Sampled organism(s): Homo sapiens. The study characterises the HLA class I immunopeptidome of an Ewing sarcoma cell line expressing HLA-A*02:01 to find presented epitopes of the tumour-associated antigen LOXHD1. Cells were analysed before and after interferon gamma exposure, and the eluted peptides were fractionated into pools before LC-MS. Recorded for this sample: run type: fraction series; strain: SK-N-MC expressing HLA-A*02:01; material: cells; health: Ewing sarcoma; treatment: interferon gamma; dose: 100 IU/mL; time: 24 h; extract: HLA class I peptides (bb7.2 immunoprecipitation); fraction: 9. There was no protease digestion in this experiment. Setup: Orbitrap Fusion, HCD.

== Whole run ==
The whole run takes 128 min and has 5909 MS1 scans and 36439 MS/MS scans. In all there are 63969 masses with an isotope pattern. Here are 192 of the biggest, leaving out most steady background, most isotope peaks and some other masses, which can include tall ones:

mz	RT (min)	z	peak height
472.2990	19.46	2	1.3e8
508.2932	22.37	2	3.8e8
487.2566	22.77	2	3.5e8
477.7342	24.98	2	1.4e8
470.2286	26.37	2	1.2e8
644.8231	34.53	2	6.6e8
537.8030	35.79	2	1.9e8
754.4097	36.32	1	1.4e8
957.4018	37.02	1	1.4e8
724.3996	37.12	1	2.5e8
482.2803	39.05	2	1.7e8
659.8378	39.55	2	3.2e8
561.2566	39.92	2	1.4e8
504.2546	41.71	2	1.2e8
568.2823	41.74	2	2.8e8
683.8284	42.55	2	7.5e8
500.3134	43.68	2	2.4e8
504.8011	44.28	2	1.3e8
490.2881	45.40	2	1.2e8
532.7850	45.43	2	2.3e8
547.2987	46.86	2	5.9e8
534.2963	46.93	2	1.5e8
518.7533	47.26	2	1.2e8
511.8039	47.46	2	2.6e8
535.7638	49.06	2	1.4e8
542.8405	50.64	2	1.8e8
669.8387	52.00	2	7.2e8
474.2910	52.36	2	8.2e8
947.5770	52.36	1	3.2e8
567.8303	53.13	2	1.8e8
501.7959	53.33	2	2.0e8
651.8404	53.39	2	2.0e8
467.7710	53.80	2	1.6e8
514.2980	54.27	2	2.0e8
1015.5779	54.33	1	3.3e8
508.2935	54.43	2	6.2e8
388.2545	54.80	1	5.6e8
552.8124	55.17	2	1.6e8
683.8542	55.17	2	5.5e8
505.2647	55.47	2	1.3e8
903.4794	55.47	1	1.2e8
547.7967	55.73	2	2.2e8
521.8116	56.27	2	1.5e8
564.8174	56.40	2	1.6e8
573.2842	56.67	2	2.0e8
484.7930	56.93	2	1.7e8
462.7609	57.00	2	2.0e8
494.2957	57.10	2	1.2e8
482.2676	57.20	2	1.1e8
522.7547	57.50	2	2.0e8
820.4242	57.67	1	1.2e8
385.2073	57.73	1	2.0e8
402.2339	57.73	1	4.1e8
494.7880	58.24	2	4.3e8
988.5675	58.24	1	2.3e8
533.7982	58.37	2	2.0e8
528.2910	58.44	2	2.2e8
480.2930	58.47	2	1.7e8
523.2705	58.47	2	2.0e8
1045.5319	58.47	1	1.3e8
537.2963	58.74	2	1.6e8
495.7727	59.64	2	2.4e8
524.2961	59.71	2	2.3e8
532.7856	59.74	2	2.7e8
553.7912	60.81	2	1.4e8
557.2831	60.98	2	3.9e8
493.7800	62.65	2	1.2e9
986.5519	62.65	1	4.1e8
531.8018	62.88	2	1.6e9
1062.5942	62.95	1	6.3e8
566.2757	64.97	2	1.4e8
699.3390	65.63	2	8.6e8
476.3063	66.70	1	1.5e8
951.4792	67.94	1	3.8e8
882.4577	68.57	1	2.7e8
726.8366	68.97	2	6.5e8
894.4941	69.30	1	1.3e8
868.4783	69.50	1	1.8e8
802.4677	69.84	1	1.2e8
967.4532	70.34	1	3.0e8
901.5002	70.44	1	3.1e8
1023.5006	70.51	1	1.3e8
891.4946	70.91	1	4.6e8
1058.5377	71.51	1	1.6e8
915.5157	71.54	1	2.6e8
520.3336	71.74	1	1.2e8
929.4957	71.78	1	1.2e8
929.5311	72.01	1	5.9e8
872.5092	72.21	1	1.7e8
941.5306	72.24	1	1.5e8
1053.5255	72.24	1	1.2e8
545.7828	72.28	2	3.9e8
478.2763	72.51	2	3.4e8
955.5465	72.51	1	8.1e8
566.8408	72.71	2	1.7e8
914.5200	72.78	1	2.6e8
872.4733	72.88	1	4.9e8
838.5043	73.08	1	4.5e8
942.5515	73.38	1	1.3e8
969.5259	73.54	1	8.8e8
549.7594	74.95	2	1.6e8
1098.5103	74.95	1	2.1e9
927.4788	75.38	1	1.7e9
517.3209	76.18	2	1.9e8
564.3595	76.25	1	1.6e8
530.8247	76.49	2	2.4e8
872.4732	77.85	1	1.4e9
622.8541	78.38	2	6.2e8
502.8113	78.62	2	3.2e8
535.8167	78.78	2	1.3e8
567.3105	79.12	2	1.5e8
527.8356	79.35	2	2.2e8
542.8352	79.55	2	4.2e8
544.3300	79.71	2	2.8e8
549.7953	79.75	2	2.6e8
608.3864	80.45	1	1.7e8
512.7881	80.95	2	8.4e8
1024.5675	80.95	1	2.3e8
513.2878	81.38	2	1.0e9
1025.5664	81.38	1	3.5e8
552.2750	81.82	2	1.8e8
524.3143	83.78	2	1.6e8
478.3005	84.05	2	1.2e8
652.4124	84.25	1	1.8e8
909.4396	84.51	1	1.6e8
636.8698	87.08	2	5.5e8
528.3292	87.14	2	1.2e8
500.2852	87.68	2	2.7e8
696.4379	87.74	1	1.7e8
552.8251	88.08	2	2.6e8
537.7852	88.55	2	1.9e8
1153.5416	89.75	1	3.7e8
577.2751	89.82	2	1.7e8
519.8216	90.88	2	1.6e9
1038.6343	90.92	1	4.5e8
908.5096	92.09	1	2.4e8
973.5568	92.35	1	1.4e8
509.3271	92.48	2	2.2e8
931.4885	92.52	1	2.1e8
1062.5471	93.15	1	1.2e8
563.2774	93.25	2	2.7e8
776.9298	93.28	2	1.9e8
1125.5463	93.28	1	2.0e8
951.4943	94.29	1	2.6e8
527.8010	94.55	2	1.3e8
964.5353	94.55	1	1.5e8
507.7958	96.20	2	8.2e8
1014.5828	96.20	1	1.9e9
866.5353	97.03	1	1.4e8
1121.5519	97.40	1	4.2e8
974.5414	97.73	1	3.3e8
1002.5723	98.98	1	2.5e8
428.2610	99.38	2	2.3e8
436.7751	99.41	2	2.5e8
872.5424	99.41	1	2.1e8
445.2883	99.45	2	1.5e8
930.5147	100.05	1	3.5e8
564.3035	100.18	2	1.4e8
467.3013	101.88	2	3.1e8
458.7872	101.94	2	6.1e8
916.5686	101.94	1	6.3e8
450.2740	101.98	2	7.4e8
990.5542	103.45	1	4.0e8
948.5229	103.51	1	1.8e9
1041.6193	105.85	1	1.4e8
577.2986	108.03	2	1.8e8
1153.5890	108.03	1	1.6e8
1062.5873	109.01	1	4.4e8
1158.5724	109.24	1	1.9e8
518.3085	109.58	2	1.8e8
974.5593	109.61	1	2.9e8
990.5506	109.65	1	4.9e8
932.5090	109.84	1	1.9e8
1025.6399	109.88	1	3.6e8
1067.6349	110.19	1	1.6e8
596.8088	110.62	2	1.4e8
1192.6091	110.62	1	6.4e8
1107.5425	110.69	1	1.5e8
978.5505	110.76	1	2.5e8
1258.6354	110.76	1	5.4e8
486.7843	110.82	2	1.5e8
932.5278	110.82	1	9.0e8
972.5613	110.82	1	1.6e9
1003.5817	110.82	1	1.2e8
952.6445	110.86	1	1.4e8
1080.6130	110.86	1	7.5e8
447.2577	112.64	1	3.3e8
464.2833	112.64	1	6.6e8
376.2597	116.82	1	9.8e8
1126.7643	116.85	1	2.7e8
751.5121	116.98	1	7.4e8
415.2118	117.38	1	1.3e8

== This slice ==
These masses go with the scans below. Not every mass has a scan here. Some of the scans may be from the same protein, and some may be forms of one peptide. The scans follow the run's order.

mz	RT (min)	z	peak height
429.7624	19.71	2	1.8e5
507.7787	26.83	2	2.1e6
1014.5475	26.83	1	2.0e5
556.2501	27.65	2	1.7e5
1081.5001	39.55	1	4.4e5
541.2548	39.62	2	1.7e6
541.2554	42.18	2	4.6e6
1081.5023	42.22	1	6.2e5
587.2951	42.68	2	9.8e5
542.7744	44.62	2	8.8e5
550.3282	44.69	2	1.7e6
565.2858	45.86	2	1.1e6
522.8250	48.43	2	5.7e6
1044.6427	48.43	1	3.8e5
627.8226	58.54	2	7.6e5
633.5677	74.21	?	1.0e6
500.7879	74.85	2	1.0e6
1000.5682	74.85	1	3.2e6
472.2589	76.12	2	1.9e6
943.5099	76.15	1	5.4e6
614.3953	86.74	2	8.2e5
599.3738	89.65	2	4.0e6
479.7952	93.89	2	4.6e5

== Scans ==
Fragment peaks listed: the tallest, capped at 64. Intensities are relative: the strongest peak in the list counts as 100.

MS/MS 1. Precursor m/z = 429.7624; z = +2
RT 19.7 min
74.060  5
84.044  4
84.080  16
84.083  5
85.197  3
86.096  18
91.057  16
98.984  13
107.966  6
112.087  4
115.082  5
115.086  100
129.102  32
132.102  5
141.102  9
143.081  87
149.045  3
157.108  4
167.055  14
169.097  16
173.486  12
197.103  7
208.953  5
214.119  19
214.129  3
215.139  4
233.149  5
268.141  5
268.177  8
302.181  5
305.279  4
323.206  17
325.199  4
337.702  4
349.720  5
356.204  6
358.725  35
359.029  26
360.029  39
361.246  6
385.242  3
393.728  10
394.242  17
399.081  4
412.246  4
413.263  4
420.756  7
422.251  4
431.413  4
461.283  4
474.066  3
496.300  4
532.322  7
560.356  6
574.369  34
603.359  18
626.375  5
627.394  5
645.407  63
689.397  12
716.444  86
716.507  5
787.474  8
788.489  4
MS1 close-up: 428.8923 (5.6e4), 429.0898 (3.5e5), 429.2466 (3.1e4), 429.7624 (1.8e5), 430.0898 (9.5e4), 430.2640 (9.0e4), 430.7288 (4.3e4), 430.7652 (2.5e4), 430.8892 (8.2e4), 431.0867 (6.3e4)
Peaks accounted for: 132.10 = y1, 233.15 = y2, 361.25 = y3, 574.37 = y5, 645.41 = y6, 323.21 = y6++, 716.44 = y7, 358.73 = y7++, 787.47 = y8, 394.24 = y8++, 143.08 = b2, 214.12 = b3, 626.38 = b7, 215.14 = y2-H2O, 627.39 = y6-H2O, 349.72 = y7-H2O++, 385.24 = y8-H2O++, 115.09 = a2, 420.76 = precursor-H2O++, 214.13 = internal-GR, 356.20 = internal-AAGR, 413.26 = internal-AGRK, 74.06 = imm T, 84.08 = imm K-NH3, 86.10 = imm L/I, 112.09 = imm R-NH3
Peptide: AAAAGRKTL
Chance of being right: 0.95
Source protein: Mitochondrial nucleoid-associated protein 1 (MTNAP1, Q9BSJ5)

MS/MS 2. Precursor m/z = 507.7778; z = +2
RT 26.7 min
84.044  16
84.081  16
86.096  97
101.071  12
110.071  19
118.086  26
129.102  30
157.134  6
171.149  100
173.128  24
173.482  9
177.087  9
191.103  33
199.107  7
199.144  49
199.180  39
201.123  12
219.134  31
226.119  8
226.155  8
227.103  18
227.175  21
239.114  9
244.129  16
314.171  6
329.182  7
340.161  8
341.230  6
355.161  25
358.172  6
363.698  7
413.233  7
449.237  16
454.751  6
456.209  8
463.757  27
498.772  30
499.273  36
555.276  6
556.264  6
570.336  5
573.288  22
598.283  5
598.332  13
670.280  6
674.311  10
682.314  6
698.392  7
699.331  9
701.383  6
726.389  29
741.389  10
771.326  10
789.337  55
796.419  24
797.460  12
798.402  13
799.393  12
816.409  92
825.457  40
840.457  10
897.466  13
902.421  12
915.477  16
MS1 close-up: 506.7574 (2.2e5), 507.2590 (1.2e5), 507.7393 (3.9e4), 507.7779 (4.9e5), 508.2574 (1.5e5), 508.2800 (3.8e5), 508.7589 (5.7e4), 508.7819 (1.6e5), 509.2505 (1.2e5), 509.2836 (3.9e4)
Peaks accounted for: 118.09 = y1, 219.13 = y2, 573.29 = y5, 701.38 = y6, 816.41 = y7, 915.48 = y8, 199.14 = b2, 314.17 = b3, 796.42 = b7, 897.47 = b8, 449.24 = b8++, 201.12 = y2-H2O, 329.18 = y3-H2O, 555.28 = y5-H2O, 556.26 = y5-NH3, 798.40 = y7-H2O, 171.15 = a2, 498.77 = precursor-H2O++, 199.11 = internal-PE-CO, 226.16 = internal-KP, 227.10 = internal-PE, 244.13 = internal-DK, 355.16 = internal-PEQ, 456.21 = internal-PEQT, 84.04 = imm E-H2O, 84.08 = imm K-NH3, 101.07 = imm Q, 499.27 = precursor-H2O++ isotope
Peptide: VVDKPEQTV
Chance of being right: 0.99
Source protein: Mitochondrial nucleoid-associated protein 1 (MTNAP1, Q9BSJ5)
Likely interfering peptide: ILDSGATHTT/2 at m/z 508.26, with 227.18 = b2, 358.17 = y3, 674.31 = y7, 789.34 = y8, 902.42 = y9

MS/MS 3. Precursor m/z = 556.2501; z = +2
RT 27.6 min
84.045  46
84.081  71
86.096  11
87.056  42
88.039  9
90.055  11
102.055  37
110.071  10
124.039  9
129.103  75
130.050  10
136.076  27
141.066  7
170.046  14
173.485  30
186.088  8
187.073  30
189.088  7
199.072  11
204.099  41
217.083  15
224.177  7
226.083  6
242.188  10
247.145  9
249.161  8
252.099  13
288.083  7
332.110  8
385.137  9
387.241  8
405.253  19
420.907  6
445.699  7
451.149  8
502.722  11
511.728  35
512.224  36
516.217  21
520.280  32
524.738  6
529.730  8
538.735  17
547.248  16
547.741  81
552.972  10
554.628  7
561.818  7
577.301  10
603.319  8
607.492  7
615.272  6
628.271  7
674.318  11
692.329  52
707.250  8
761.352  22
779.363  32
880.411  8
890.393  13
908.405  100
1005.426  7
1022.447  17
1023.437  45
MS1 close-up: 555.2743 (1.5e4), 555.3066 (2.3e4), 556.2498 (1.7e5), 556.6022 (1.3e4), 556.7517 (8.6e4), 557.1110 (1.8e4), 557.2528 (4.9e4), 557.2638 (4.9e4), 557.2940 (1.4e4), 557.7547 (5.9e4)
Peaks accounted for: 90.06 = y1, 204.10 = y2, 707.25 = y7, 242.19 = b2, 405.25 = b3, 520.28 = b4, 577.30 = b5, 692.33 = b6, 779.36 = b7, 908.41 = b8, 1022.45 = b9, 511.73 = b9++, 186.09 = y2-H2O, 187.07 = y2-NH3, 224.18 = b2-H2O, 387.24 = b3-H2O, 674.32 = b6-H2O, 761.35 = b7-H2O, 890.39 = b8-H2O, 445.70 = b8-H2O++, 1005.43 = b9-NH3, 502.72 = b9-H2O++, 880.41 = a8, 547.25 = precursor-H2O++, 547.74 = precursor-NH3++, 189.09 = internal-SE-CO, 199.07 = internal-SE-H2O, 217.08 = internal-SE, 288.08 = internal-DGD, 332.11 = internal-DSE, 451.15 = internal-YDGD, 84.05 = imm E-H2O, 84.08 = imm K-NH3, 86.10 = imm L/I, 87.06 = imm N, 88.04 = imm D, 102.06 = imm E, 136.08 = imm Y
Peptide: KLYDGDSENA
Chance of being right: 0.99
Source protein: Cubilin (CUBN, O60494)

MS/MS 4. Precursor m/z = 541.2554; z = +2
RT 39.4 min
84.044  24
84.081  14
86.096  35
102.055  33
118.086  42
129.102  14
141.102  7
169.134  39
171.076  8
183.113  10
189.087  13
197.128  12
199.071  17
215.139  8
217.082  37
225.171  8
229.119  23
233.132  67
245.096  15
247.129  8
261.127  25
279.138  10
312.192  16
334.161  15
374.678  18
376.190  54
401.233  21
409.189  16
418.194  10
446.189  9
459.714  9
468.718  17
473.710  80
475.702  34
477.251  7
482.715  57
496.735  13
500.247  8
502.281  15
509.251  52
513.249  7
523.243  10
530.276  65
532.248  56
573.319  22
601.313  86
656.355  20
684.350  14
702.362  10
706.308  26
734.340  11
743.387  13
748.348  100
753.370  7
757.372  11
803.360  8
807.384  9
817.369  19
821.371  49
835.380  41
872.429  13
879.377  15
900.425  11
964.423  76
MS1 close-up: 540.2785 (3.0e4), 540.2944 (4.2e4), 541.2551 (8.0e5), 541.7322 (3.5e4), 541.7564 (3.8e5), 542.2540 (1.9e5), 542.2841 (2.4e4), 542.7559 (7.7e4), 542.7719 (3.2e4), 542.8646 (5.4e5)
Peaks accounted for: 118.09 = y1, 247.13 = y2, 334.16 = y3, 401.23 = b3, 530.28 = b4, 601.31 = b5, 748.35 = b6, 374.68 = b6++, 835.38 = b7, 418.19 = b7++, 964.42 = b8, 482.72 = b8++, 229.12 = y2-H2O, 513.25 = b4-NH3, 684.35 = b6-CH4SO, 817.37 = b7-H2O, 409.19 = b7-H2O++, 900.43 = b8-CH4SO, 473.71 = b8-H2O++, 502.28 = a4, 573.32 = a5, 807.38 = a7, 532.25 = precursor-H2O++, 189.09 = internal-SE-CO, 199.07 = internal-SE-H2O, 217.08 = internal-SE, 84.04 = imm E-H2O, 86.10 = imm L/I, 102.06 = imm E
Peptide: RLMEAM[Oxidation]SEV
Chance of being right: 0.99
Source protein: Vacuolar protein sorting-associated protein 33B (VPS33B, Q9H267)

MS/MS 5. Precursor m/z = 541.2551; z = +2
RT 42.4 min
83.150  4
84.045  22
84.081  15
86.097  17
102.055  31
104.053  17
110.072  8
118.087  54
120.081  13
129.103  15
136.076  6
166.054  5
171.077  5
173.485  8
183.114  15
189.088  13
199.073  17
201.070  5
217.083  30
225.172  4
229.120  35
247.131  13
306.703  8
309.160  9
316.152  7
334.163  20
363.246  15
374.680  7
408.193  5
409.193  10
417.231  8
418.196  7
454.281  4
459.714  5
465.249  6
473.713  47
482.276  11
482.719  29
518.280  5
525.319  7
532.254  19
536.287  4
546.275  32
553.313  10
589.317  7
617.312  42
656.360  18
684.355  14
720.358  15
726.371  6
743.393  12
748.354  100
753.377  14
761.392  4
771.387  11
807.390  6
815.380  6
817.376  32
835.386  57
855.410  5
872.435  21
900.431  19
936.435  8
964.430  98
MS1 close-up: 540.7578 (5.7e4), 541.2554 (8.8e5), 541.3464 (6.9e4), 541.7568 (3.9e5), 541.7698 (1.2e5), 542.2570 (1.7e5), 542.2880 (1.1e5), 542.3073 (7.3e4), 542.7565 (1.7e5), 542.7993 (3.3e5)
Same precursor as scan 4, but 3 min later. A modification may sit on another residue here, which would move the fragments between the two sites. Recurring here: that scan's b6++, b7, b7++, b8, b8++, y1, y2 and y3.
Peaks accounted for: 118.09 = y1, 247.13 = y2, 334.16 = y3, 417.23 = b3, 546.28 = b4, 617.31 = b5, 309.16 = b5++, 748.35 = b6, 374.68 = b6++, 835.39 = b7, 418.20 = b7++, 964.43 = b8, 482.72 = b8++, 229.12 = y2-H2O, 316.15 = y3-H2O, 482.28 = b4-CH4SO, 553.31 = b5-CH4SO, 684.36 = b6-CH4SO, 771.39 = b7-CH4SO, 817.38 = b7-H2O, 409.19 = b7-H2O++, 900.43 = b8-CH4SO, 473.71 = b8-H2O++, 518.28 = a4, 589.32 = a5, 720.36 = a6, 807.39 = a7, 936.44 = a8, 532.25 = precursor-H2O++, 189.09 = internal-SE-CO, 199.07 = internal-SE-H2O, 217.08 = internal-SE, 84.05 = imm E-H2O, 86.10 = imm L/I, 102.06 = imm E, 104.05 = imm M
Peptide: RLM[Oxidation]EAMSEV
Chance of being right: 0.99
Source protein: Vacuolar protein sorting-associated protein 33B (VPS33B, Q9H267)

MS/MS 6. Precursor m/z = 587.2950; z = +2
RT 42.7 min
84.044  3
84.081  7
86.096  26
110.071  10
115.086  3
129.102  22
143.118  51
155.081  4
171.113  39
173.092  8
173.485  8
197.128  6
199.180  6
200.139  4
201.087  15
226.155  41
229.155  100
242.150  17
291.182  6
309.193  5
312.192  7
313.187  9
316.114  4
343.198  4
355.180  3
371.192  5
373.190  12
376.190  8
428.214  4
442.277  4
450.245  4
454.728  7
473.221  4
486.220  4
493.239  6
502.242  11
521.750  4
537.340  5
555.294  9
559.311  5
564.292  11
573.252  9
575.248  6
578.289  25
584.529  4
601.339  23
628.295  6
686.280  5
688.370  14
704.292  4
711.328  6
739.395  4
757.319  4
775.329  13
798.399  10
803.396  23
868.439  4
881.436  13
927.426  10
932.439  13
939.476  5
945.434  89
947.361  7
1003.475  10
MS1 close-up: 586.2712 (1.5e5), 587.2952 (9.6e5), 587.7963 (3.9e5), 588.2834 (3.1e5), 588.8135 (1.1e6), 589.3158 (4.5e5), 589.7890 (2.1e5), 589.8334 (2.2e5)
Peaks accounted for: 229.16 = y2, 376.19 = y3, 601.34 = y5, 688.37 = y6, 803.40 = y7, 932.44 = y8, 1003.48 = y9, 502.24 = y9++, 171.11 = b2, 242.15 = b3, 371.19 = b4, 486.22 = b5, 573.25 = b6, 798.40 = b8, 945.43 = b9, 473.22 = b9++, 521.75 = b10++, 312.19 = y3-CH4SO, 537.34 = y5-CH4SO, 739.40 = y7-CH4SO, 868.44 = y8-CH4SO, 939.48 = y9-CH4SO, 493.24 = y9-H2O++, 881.44 = b9-CH4SO, 927.43 = b9-H2O, 143.12 = a2, 343.20 = a4, 555.29 = precursor-CH4SO++, 578.29 = precursor-H2O++, 173.09 = internal-AE-CO, 201.09 = internal-AE, 226.16 = internal-PK, 313.19 = internal-SPK, 316.11 = internal-AED, 373.19 = internal-PKM[Oxidation], 428.21 = internal-DSPK, 84.04 = imm E-H2O, 84.08 = imm K-NH3, 86.10 = imm L/I
Peptide: GLAEDSPKM[Oxidation]PL
Chance of being right: 0.99
Source protein: E3 ubiquitin-protein ligase RNF213 (RNF213, Q63HN8)

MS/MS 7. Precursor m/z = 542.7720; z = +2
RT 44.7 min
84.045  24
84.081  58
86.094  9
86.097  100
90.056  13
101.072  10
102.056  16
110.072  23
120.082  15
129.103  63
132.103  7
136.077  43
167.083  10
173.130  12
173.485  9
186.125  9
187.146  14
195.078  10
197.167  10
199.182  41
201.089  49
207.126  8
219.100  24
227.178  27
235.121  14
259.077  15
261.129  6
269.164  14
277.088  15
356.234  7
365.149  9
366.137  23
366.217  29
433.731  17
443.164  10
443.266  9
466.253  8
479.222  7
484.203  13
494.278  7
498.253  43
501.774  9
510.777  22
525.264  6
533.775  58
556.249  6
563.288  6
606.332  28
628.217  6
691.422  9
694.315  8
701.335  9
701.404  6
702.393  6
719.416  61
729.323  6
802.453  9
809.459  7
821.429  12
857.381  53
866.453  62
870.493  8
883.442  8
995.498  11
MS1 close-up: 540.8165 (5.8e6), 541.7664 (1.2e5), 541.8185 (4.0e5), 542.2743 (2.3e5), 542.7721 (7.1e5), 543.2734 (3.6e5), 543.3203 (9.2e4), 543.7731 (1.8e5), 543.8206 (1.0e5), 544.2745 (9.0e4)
Peaks accounted for: 90.06 = y1, 219.10 = y2, 366.14 = y3, 479.22 = y4, 729.32 = y6, 356.23 = b3, 443.27 = b4, 606.33 = b5, 719.42 = b6, 866.45 = b7, 433.73 = b7++, 995.50 = b8, 498.25 = b8++, 201.09 = y2-H2O, 701.40 = b6-H2O, 702.39 = b6-NH3, 802.45 = b7-CH4SO, 691.42 = a6, 510.78 = precursor-CH4SO++, 533.78 = precursor-H2O++, 259.08 = internal-M[Oxidation]E-H2O, 261.13 = internal-LM[Oxidation], 277.09 = internal-M[Oxidation]E, 365.15 = internal-NSY, 84.05 = imm E-H2O, 84.08 = imm K-NH3, 86.10 = imm L/I, 102.06 = imm E, 136.08 = imm Y
Peptide: KINSYLM[Oxidation]EA
Chance of being right: 0.99
Source protein: Nesprin-1 (SYNE1, Q8NF91)

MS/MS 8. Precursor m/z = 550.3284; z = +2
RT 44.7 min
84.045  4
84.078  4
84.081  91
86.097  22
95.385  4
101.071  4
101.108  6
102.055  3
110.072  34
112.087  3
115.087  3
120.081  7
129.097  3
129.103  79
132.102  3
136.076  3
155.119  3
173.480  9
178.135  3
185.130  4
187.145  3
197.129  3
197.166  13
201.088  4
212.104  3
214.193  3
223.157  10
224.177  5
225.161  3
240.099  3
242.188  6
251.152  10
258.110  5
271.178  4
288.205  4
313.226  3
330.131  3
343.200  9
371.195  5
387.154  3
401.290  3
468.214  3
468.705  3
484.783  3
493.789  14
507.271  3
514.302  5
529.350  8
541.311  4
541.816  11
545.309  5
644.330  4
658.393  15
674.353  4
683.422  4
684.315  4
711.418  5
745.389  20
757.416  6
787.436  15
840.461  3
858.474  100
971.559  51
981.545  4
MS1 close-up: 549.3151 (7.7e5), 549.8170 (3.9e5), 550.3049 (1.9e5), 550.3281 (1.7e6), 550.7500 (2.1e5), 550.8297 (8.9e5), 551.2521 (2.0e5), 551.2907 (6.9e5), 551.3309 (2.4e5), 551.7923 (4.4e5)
Peaks accounted for: 132.10 = y1, 288.21 = y2, 401.29 = y3, 529.35 = y4, 658.39 = y5, 787.44 = y6, 858.47 = y7, 971.56 = y8, 242.19 = b2, 313.23 = b3, 484.78 = b8++, 271.18 = y2-NH3, 840.46 = y7-H2O, 224.18 = b2-H2O, 225.16 = b2-NH3, 101.11 = a1, 214.19 = a2, 541.82 = precursor-NH3++, 330.13 = internal-AEE, 371.20 = internal-EQL, 387.15 = internal-EEQ, 84.05 = imm E-H2O, 84.08 = imm K-NH3, 86.10 = imm L/I, 101.07 = imm Q, 102.06 = imm E, 112.09 = imm R-NH3
Peptide: KLAEEQLRI
Chance of being right: 0.99
Source protein: Arginine and glutamate-rich protein 1 (ARGLU1, Q9NWB6)

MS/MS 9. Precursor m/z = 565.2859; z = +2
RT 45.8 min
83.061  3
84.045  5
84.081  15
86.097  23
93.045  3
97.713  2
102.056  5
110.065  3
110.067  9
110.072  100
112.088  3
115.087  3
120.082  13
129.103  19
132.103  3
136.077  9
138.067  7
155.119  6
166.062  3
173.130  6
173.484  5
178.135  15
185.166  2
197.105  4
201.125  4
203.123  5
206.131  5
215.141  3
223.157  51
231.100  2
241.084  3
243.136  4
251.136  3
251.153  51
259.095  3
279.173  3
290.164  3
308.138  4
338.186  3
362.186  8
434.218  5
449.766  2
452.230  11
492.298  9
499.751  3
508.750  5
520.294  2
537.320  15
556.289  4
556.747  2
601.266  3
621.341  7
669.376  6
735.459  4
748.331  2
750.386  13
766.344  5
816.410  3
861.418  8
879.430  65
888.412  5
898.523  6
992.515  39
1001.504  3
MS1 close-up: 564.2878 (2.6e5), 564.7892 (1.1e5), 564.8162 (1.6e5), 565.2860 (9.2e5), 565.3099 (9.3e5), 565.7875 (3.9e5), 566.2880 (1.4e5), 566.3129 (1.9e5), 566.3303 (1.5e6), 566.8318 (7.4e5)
Peaks accounted for: 132.10 = y1, 279.17 = y2, 492.30 = y4, 621.34 = y5, 750.39 = y6, 879.43 = y7, 992.52 = y8, 251.15 = b2, 861.42 = y7-H2O, 362.19 = b3-H2O, 223.16 = a2, 556.29 = precursor-H2O++, 215.14 = internal-LE-CO, 231.10 = internal-EE-CO, 241.08 = internal-EE-H2O, 243.14 = internal-LE, 259.10 = internal-EE, 84.05 = imm E-H2O, 86.10 = imm L/I, 102.06 = imm E, 110.07 = imm H, 112.09 = imm R-NH3, 120.08 = imm F
Peptide: HLEEEGRFL
Chance of being right: 0.99
Source protein: E3 ubiquitin-protein ligase RNF213 (RNF213, Q63HN8)

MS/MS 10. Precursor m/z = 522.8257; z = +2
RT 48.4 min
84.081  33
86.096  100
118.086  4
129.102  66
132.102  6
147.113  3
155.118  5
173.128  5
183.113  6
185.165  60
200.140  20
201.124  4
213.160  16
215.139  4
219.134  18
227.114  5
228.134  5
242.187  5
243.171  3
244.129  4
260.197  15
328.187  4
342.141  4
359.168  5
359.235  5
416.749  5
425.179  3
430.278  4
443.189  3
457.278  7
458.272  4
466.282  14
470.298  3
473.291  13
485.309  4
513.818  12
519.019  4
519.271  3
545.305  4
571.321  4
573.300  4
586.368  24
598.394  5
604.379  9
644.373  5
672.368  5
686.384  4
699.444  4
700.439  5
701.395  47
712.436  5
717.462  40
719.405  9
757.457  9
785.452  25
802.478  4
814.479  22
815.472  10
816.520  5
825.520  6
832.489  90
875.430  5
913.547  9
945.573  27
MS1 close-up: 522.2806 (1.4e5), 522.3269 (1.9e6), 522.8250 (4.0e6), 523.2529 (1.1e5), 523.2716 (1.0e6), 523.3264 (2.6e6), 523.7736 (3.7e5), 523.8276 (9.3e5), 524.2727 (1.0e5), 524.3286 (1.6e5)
Peaks accounted for: 132.10 = y1, 260.20 = y2, 717.46 = y6, 359.24 = y6++, 832.49 = y7, 416.75 = y7++, 945.57 = y8, 473.29 = y8++, 213.16 = b2, 328.19 = b3, 571.32 = b5, 672.37 = b6, 785.45 = b7, 913.55 = b8, 457.28 = b8++, 242.19 = y2-H2O, 243.17 = y2-NH3, 700.44 = y6-NH3, 814.48 = y7-H2O, 185.17 = a2, 644.37 = a6, 757.46 = a7, 513.82 = precursor-H2O++, 215.14 = internal-TL, 359.17 = internal-DSR, 458.27 = internal-SRTL, 84.08 = imm K-NH3, 86.10 = imm L/I
Peptide: VLDSRTLKL
Chance of being right: 0.99
Source protein: Nesprin-1 (SYNE1, Q8NF91)

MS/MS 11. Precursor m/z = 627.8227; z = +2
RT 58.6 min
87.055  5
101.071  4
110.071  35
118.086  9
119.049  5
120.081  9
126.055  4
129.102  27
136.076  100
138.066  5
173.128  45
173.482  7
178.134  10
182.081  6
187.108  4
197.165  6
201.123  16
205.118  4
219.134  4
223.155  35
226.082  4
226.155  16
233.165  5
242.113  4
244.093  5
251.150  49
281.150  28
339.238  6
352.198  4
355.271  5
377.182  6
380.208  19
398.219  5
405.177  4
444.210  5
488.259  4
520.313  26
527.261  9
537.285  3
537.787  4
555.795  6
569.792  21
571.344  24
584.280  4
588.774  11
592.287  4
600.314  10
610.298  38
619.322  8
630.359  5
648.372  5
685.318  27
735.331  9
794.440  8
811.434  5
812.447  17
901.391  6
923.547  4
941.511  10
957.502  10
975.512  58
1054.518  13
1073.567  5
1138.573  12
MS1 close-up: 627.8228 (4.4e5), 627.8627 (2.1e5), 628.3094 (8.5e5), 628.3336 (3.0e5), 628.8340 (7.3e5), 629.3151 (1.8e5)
Peaks accounted for: 182.08 = y1, 520.31 = y4, 648.37 = y5, 811.43 = y6, 1054.52 = y8, 201.12 = b2, 444.21 = b4, 735.33 = b6, 1073.57 = b9, 537.29 = b9++, 173.13 = a2, 339.24 = internal-PKL, 87.06 = imm N, 101.07 = imm Q, 136.08 = imm Y, 537.79 = b9++ isotope
Peptide: SLNEYQPKLY
Chance of being right: 0.99
Source protein: Nesprin-1 (SYNE1, Q8NF91)

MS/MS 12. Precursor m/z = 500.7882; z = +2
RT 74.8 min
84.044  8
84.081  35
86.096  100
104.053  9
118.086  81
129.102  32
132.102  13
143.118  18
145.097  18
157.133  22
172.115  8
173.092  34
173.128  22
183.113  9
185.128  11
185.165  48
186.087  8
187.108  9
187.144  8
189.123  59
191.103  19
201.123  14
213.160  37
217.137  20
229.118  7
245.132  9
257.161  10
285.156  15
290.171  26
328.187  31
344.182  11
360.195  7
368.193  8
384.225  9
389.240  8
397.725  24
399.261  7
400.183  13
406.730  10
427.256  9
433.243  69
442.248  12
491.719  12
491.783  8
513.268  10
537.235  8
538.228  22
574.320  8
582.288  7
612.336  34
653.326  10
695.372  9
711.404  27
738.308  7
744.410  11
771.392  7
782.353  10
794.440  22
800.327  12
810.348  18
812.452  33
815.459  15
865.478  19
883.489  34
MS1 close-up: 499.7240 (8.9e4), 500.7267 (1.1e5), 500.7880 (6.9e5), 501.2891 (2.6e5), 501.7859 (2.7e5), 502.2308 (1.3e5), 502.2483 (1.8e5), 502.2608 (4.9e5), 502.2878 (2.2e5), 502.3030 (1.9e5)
Peaks accounted for: 118.09 = y1, 189.12 = y2, 290.17 = y3, 389.24 = y4, 574.32 = y7, 213.16 = b2, 328.19 = b3, 427.26 = b4, 612.34 = b7, 711.40 = b8, 812.45 = b9, 883.49 = b10, 794.44 = b9-H2O, 865.48 = b10-H2O, 185.17 = a2, 399.26 = a4, 491.78 = precursor-H2O++, 145.10 = internal-TA-CO, 173.09 = internal-TA, 173.13 = internal-VT-CO, 183.11 = internal-VT-H2O, 186.09 = internal-GGA, 201.12 = internal-VT, 229.12 = internal-LD, 285.16 = internal-VGGA, 86.10 = imm L/I
Peptide: VLDVGGAVTAV
Chance of being right: 0.99
Source protein: Elongator complex protein 2 (ELP2, Q6IA86)

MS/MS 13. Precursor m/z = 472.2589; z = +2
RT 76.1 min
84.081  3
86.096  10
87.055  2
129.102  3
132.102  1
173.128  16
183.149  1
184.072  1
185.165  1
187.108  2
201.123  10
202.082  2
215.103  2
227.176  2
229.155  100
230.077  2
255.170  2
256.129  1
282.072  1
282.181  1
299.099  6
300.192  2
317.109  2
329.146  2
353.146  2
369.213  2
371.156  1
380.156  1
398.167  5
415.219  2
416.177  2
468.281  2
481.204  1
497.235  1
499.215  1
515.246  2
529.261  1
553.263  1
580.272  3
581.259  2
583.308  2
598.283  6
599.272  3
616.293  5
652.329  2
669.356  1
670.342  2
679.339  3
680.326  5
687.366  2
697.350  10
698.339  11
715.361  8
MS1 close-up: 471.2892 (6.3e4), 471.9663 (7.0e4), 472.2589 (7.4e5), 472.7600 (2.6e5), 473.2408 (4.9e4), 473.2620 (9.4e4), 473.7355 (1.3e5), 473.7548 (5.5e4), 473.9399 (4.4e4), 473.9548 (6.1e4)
Peaks accounted for: 132.10 = y1, 229.16 = y2, 201.12 = b2, 300.19 = b3, 415.22 = b4, 529.26 = b5, 616.29 = b6, 715.36 = b7, 282.18 = b3-H2O, 598.28 = b6-H2O, 599.27 = b6-NH3, 697.35 = b7-H2O, 698.34 = b7-NH3, 173.13 = a2, 687.37 = a7, 184.07 = internal-NS-H2O, 187.11 = internal-SV, 202.08 = internal-NS, 215.10 = internal-VD, 230.08 = internal-DN, 299.10 = internal-DNS-H2O, 317.11 = internal-DNS, 329.15 = internal-VDN, 416.18 = internal-VDNS, 86.10 = imm L/I, 87.06 = imm N
Peptide: SLVDNSVPL
Chance of being right: 0.99
Source protein: E3 ubiquitin-protein ligase RNF213 (RNF213, Q63HN8)

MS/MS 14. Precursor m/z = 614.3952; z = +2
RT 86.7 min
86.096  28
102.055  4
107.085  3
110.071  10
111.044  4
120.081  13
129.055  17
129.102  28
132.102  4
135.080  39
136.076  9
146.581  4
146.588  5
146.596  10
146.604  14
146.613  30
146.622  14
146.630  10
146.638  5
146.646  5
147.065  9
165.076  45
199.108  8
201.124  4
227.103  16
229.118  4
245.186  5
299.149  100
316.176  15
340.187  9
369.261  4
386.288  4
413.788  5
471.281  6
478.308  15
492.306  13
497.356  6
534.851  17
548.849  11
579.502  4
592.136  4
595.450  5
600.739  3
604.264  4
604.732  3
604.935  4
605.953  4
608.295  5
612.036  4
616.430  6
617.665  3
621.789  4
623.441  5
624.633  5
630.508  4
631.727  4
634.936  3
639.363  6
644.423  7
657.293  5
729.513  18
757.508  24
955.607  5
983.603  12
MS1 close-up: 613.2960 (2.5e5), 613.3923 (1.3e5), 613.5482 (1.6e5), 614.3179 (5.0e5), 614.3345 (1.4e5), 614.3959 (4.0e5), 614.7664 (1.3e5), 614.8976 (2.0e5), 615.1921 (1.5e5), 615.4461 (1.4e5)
Peaks accounted for: 132.10 = y1, 245.19 = y2, 471.28 = y4, 369.26 = b3, 497.36 = b4, 644.42 = b5, 757.51 = b6, 983.60 = b8, 492.31 = b8++, 548.85 = b9++, 616.43 = a5, 729.51 = a6, 955.61 = a8, 86.10 = imm L/I, 102.06 = imm E, 120.08 = imm F
Peptide: RLVKFLPEIL
Chance of being right: 0.95
Source protein: E3 ubiquitin-protein ligase RNF213 (RNF213, Q63HN8)

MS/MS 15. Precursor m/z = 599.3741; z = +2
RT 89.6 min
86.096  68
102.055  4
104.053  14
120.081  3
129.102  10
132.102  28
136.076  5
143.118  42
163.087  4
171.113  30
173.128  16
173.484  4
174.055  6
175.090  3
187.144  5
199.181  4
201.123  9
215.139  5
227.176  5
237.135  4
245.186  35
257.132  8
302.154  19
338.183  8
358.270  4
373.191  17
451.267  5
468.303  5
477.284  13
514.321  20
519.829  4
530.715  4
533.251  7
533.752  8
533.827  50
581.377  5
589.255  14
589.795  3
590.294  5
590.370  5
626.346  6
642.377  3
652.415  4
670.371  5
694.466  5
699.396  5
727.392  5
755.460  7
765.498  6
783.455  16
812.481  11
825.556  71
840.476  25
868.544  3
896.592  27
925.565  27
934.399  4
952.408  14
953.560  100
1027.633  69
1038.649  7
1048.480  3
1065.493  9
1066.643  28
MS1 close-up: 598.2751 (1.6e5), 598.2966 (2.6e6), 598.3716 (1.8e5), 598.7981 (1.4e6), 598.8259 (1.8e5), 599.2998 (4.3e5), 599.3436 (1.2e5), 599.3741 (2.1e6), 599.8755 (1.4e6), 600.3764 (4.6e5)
Peaks accounted for: 132.10 = y1, 245.19 = y2, 358.27 = y3, 825.56 = y7, 896.59 = y8, 1027.63 = y9, 514.32 = y9++, 171.11 = b2, 302.15 = b3, 373.19 = b4, 626.35 = b6, 727.39 = b7, 840.48 = b8, 953.56 = b9, 477.28 = b9++, 1066.64 = b10, 533.83 = b10++, 227.18 = y2-H2O, 143.12 = a2, 699.40 = a7, 812.48 = a8, 925.57 = a9, 1038.65 = a10, 590.37 = precursor-H2O++, 187.14 = internal-TL-CO, 215.14 = internal-TL, 581.38 = internal-PRTLL, 694.47 = internal-PRTLLL, 86.10 = imm L/I, 104.05 = imm M
Peptide: AVMAPRTLLLL
Chance of being right: 0.99
Source protein: HLA class I histocompatibility antigen, A alpha chain (HLA-A, P04439)

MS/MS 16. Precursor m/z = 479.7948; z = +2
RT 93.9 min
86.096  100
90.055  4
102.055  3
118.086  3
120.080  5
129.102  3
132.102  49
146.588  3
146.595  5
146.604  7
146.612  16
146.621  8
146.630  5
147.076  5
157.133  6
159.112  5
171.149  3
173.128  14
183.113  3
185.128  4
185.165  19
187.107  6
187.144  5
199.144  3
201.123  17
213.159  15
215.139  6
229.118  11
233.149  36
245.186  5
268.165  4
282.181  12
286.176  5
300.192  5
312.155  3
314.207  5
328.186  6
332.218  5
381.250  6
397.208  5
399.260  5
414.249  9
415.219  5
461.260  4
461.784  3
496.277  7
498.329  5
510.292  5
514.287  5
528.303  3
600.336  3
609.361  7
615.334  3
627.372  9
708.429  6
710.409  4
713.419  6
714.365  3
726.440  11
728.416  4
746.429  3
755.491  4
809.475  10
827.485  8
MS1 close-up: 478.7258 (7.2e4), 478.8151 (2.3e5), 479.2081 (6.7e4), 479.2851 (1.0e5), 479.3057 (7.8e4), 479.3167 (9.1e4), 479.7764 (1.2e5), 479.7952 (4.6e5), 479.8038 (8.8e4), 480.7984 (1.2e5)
Peaks accounted for: 132.10 = y1, 233.15 = y2, 332.22 = y3, 461.26 = y4, 746.43 = y7, 213.16 = b2, 300.19 = b3, 399.26 = b4, 498.33 = b5, 627.37 = b6, 726.44 = b7, 827.49 = b8, 215.14 = y2-H2O, 314.21 = y3-H2O, 728.42 = y7-H2O, 282.18 = b3-H2O, 381.25 = b4-H2O, 609.36 = b6-H2O, 708.43 = b7-H2O, 809.48 = b8-H2O, 185.17 = a2, 159.11 = internal-SV-CO, 171.15 = internal-VV-CO, 173.13 = internal-LS-CO, 183.11 = internal-LS-H2O, 187.11 = internal-SV, 199.14 = internal-VV, 201.12 = internal-LS, 229.12 = internal-VE, 268.17 = internal-SVV-H2O, 286.18 = internal-SVV, 328.19 = internal-VVE, 415.22 = internal-SVVE, 86.10 = imm L/I, 102.06 = imm E
Peptide: VLSVVEVTL
Chance of being right: 0.99
Source protein: E3 ubiquitin-protein ligase RNF213 (RNF213, Q63HN8)

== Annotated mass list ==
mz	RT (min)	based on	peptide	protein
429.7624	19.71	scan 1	AAAAGRKTL	MTNAP1
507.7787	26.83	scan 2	VVDKPEQTV	MTNAP1
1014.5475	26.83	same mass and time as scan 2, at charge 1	VVDKPEQTV	MTNAP1
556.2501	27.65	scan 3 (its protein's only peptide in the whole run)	KLYDGDSENA	CUBN (rests on one peptide)
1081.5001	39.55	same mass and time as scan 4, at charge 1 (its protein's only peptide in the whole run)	RLMEAM[Oxidation]SEV	VPS33B (rests on one peptide)
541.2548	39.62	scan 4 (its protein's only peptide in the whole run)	RLMEAM[Oxidation]SEV	VPS33B (rests on one peptide)
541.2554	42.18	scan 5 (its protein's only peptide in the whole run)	RLM[Oxidation]EAMSEV	VPS33B (rests on one peptide)
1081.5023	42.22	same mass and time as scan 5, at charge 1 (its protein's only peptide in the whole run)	RLM[Oxidation]EAMSEV	VPS33B (rests on one peptide)
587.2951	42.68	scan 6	GLAEDSPKM[Oxidation]PL	RNF213
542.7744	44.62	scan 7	KINSYLM[Oxidation]EA	SYNE1
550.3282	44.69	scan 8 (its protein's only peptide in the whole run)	KLAEEQLRI	ARGLU1 (rests on one peptide)
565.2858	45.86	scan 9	HLEEEGRFL	RNF213
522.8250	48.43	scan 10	VLDSRTLKL	SYNE1
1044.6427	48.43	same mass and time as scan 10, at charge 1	VLDSRTLKL	SYNE1
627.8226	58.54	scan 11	SLNEYQPKLY	SYNE1
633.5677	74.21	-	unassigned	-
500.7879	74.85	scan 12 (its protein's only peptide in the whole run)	VLDVGGAVTAV	ELP2 (rests on one peptide)
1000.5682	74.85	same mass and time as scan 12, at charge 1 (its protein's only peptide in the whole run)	VLDVGGAVTAV	ELP2 (rests on one peptide)
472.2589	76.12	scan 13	SLVDNSVPL	RNF213
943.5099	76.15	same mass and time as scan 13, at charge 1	SLVDNSVPL	RNF213
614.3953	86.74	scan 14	RLVKFLPEIL	RNF213
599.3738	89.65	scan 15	AVMAPRTLLLL	HLA-A
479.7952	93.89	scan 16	VLSVVEVTL	RNF213

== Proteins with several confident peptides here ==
- Scans 1 and 2: 2 peptides of Mitochondrial nucleoid-associated protein 1 (MTNAP1, Q9BSJ5). These scans cover residues 82-90 and 448-456 of its 609 residues.
- Scans 6, 9, 13, 14 and 16: 5 peptides of E3 ubiquitin-protein ligase RNF213 (RNF213, Q63HN8). These scans cover residues 2847-2857, 4197-4205, 4421-4429, 4779-4788 and 5024-5032 of its 5207 residues.
- Scans 7, 10 and 11: 3 peptides of Nesprin-1 (SYNE1, Q8NF91). These scans cover residues 3315-3323, 6738-6747 and 7141-7149 of its 8797 residues.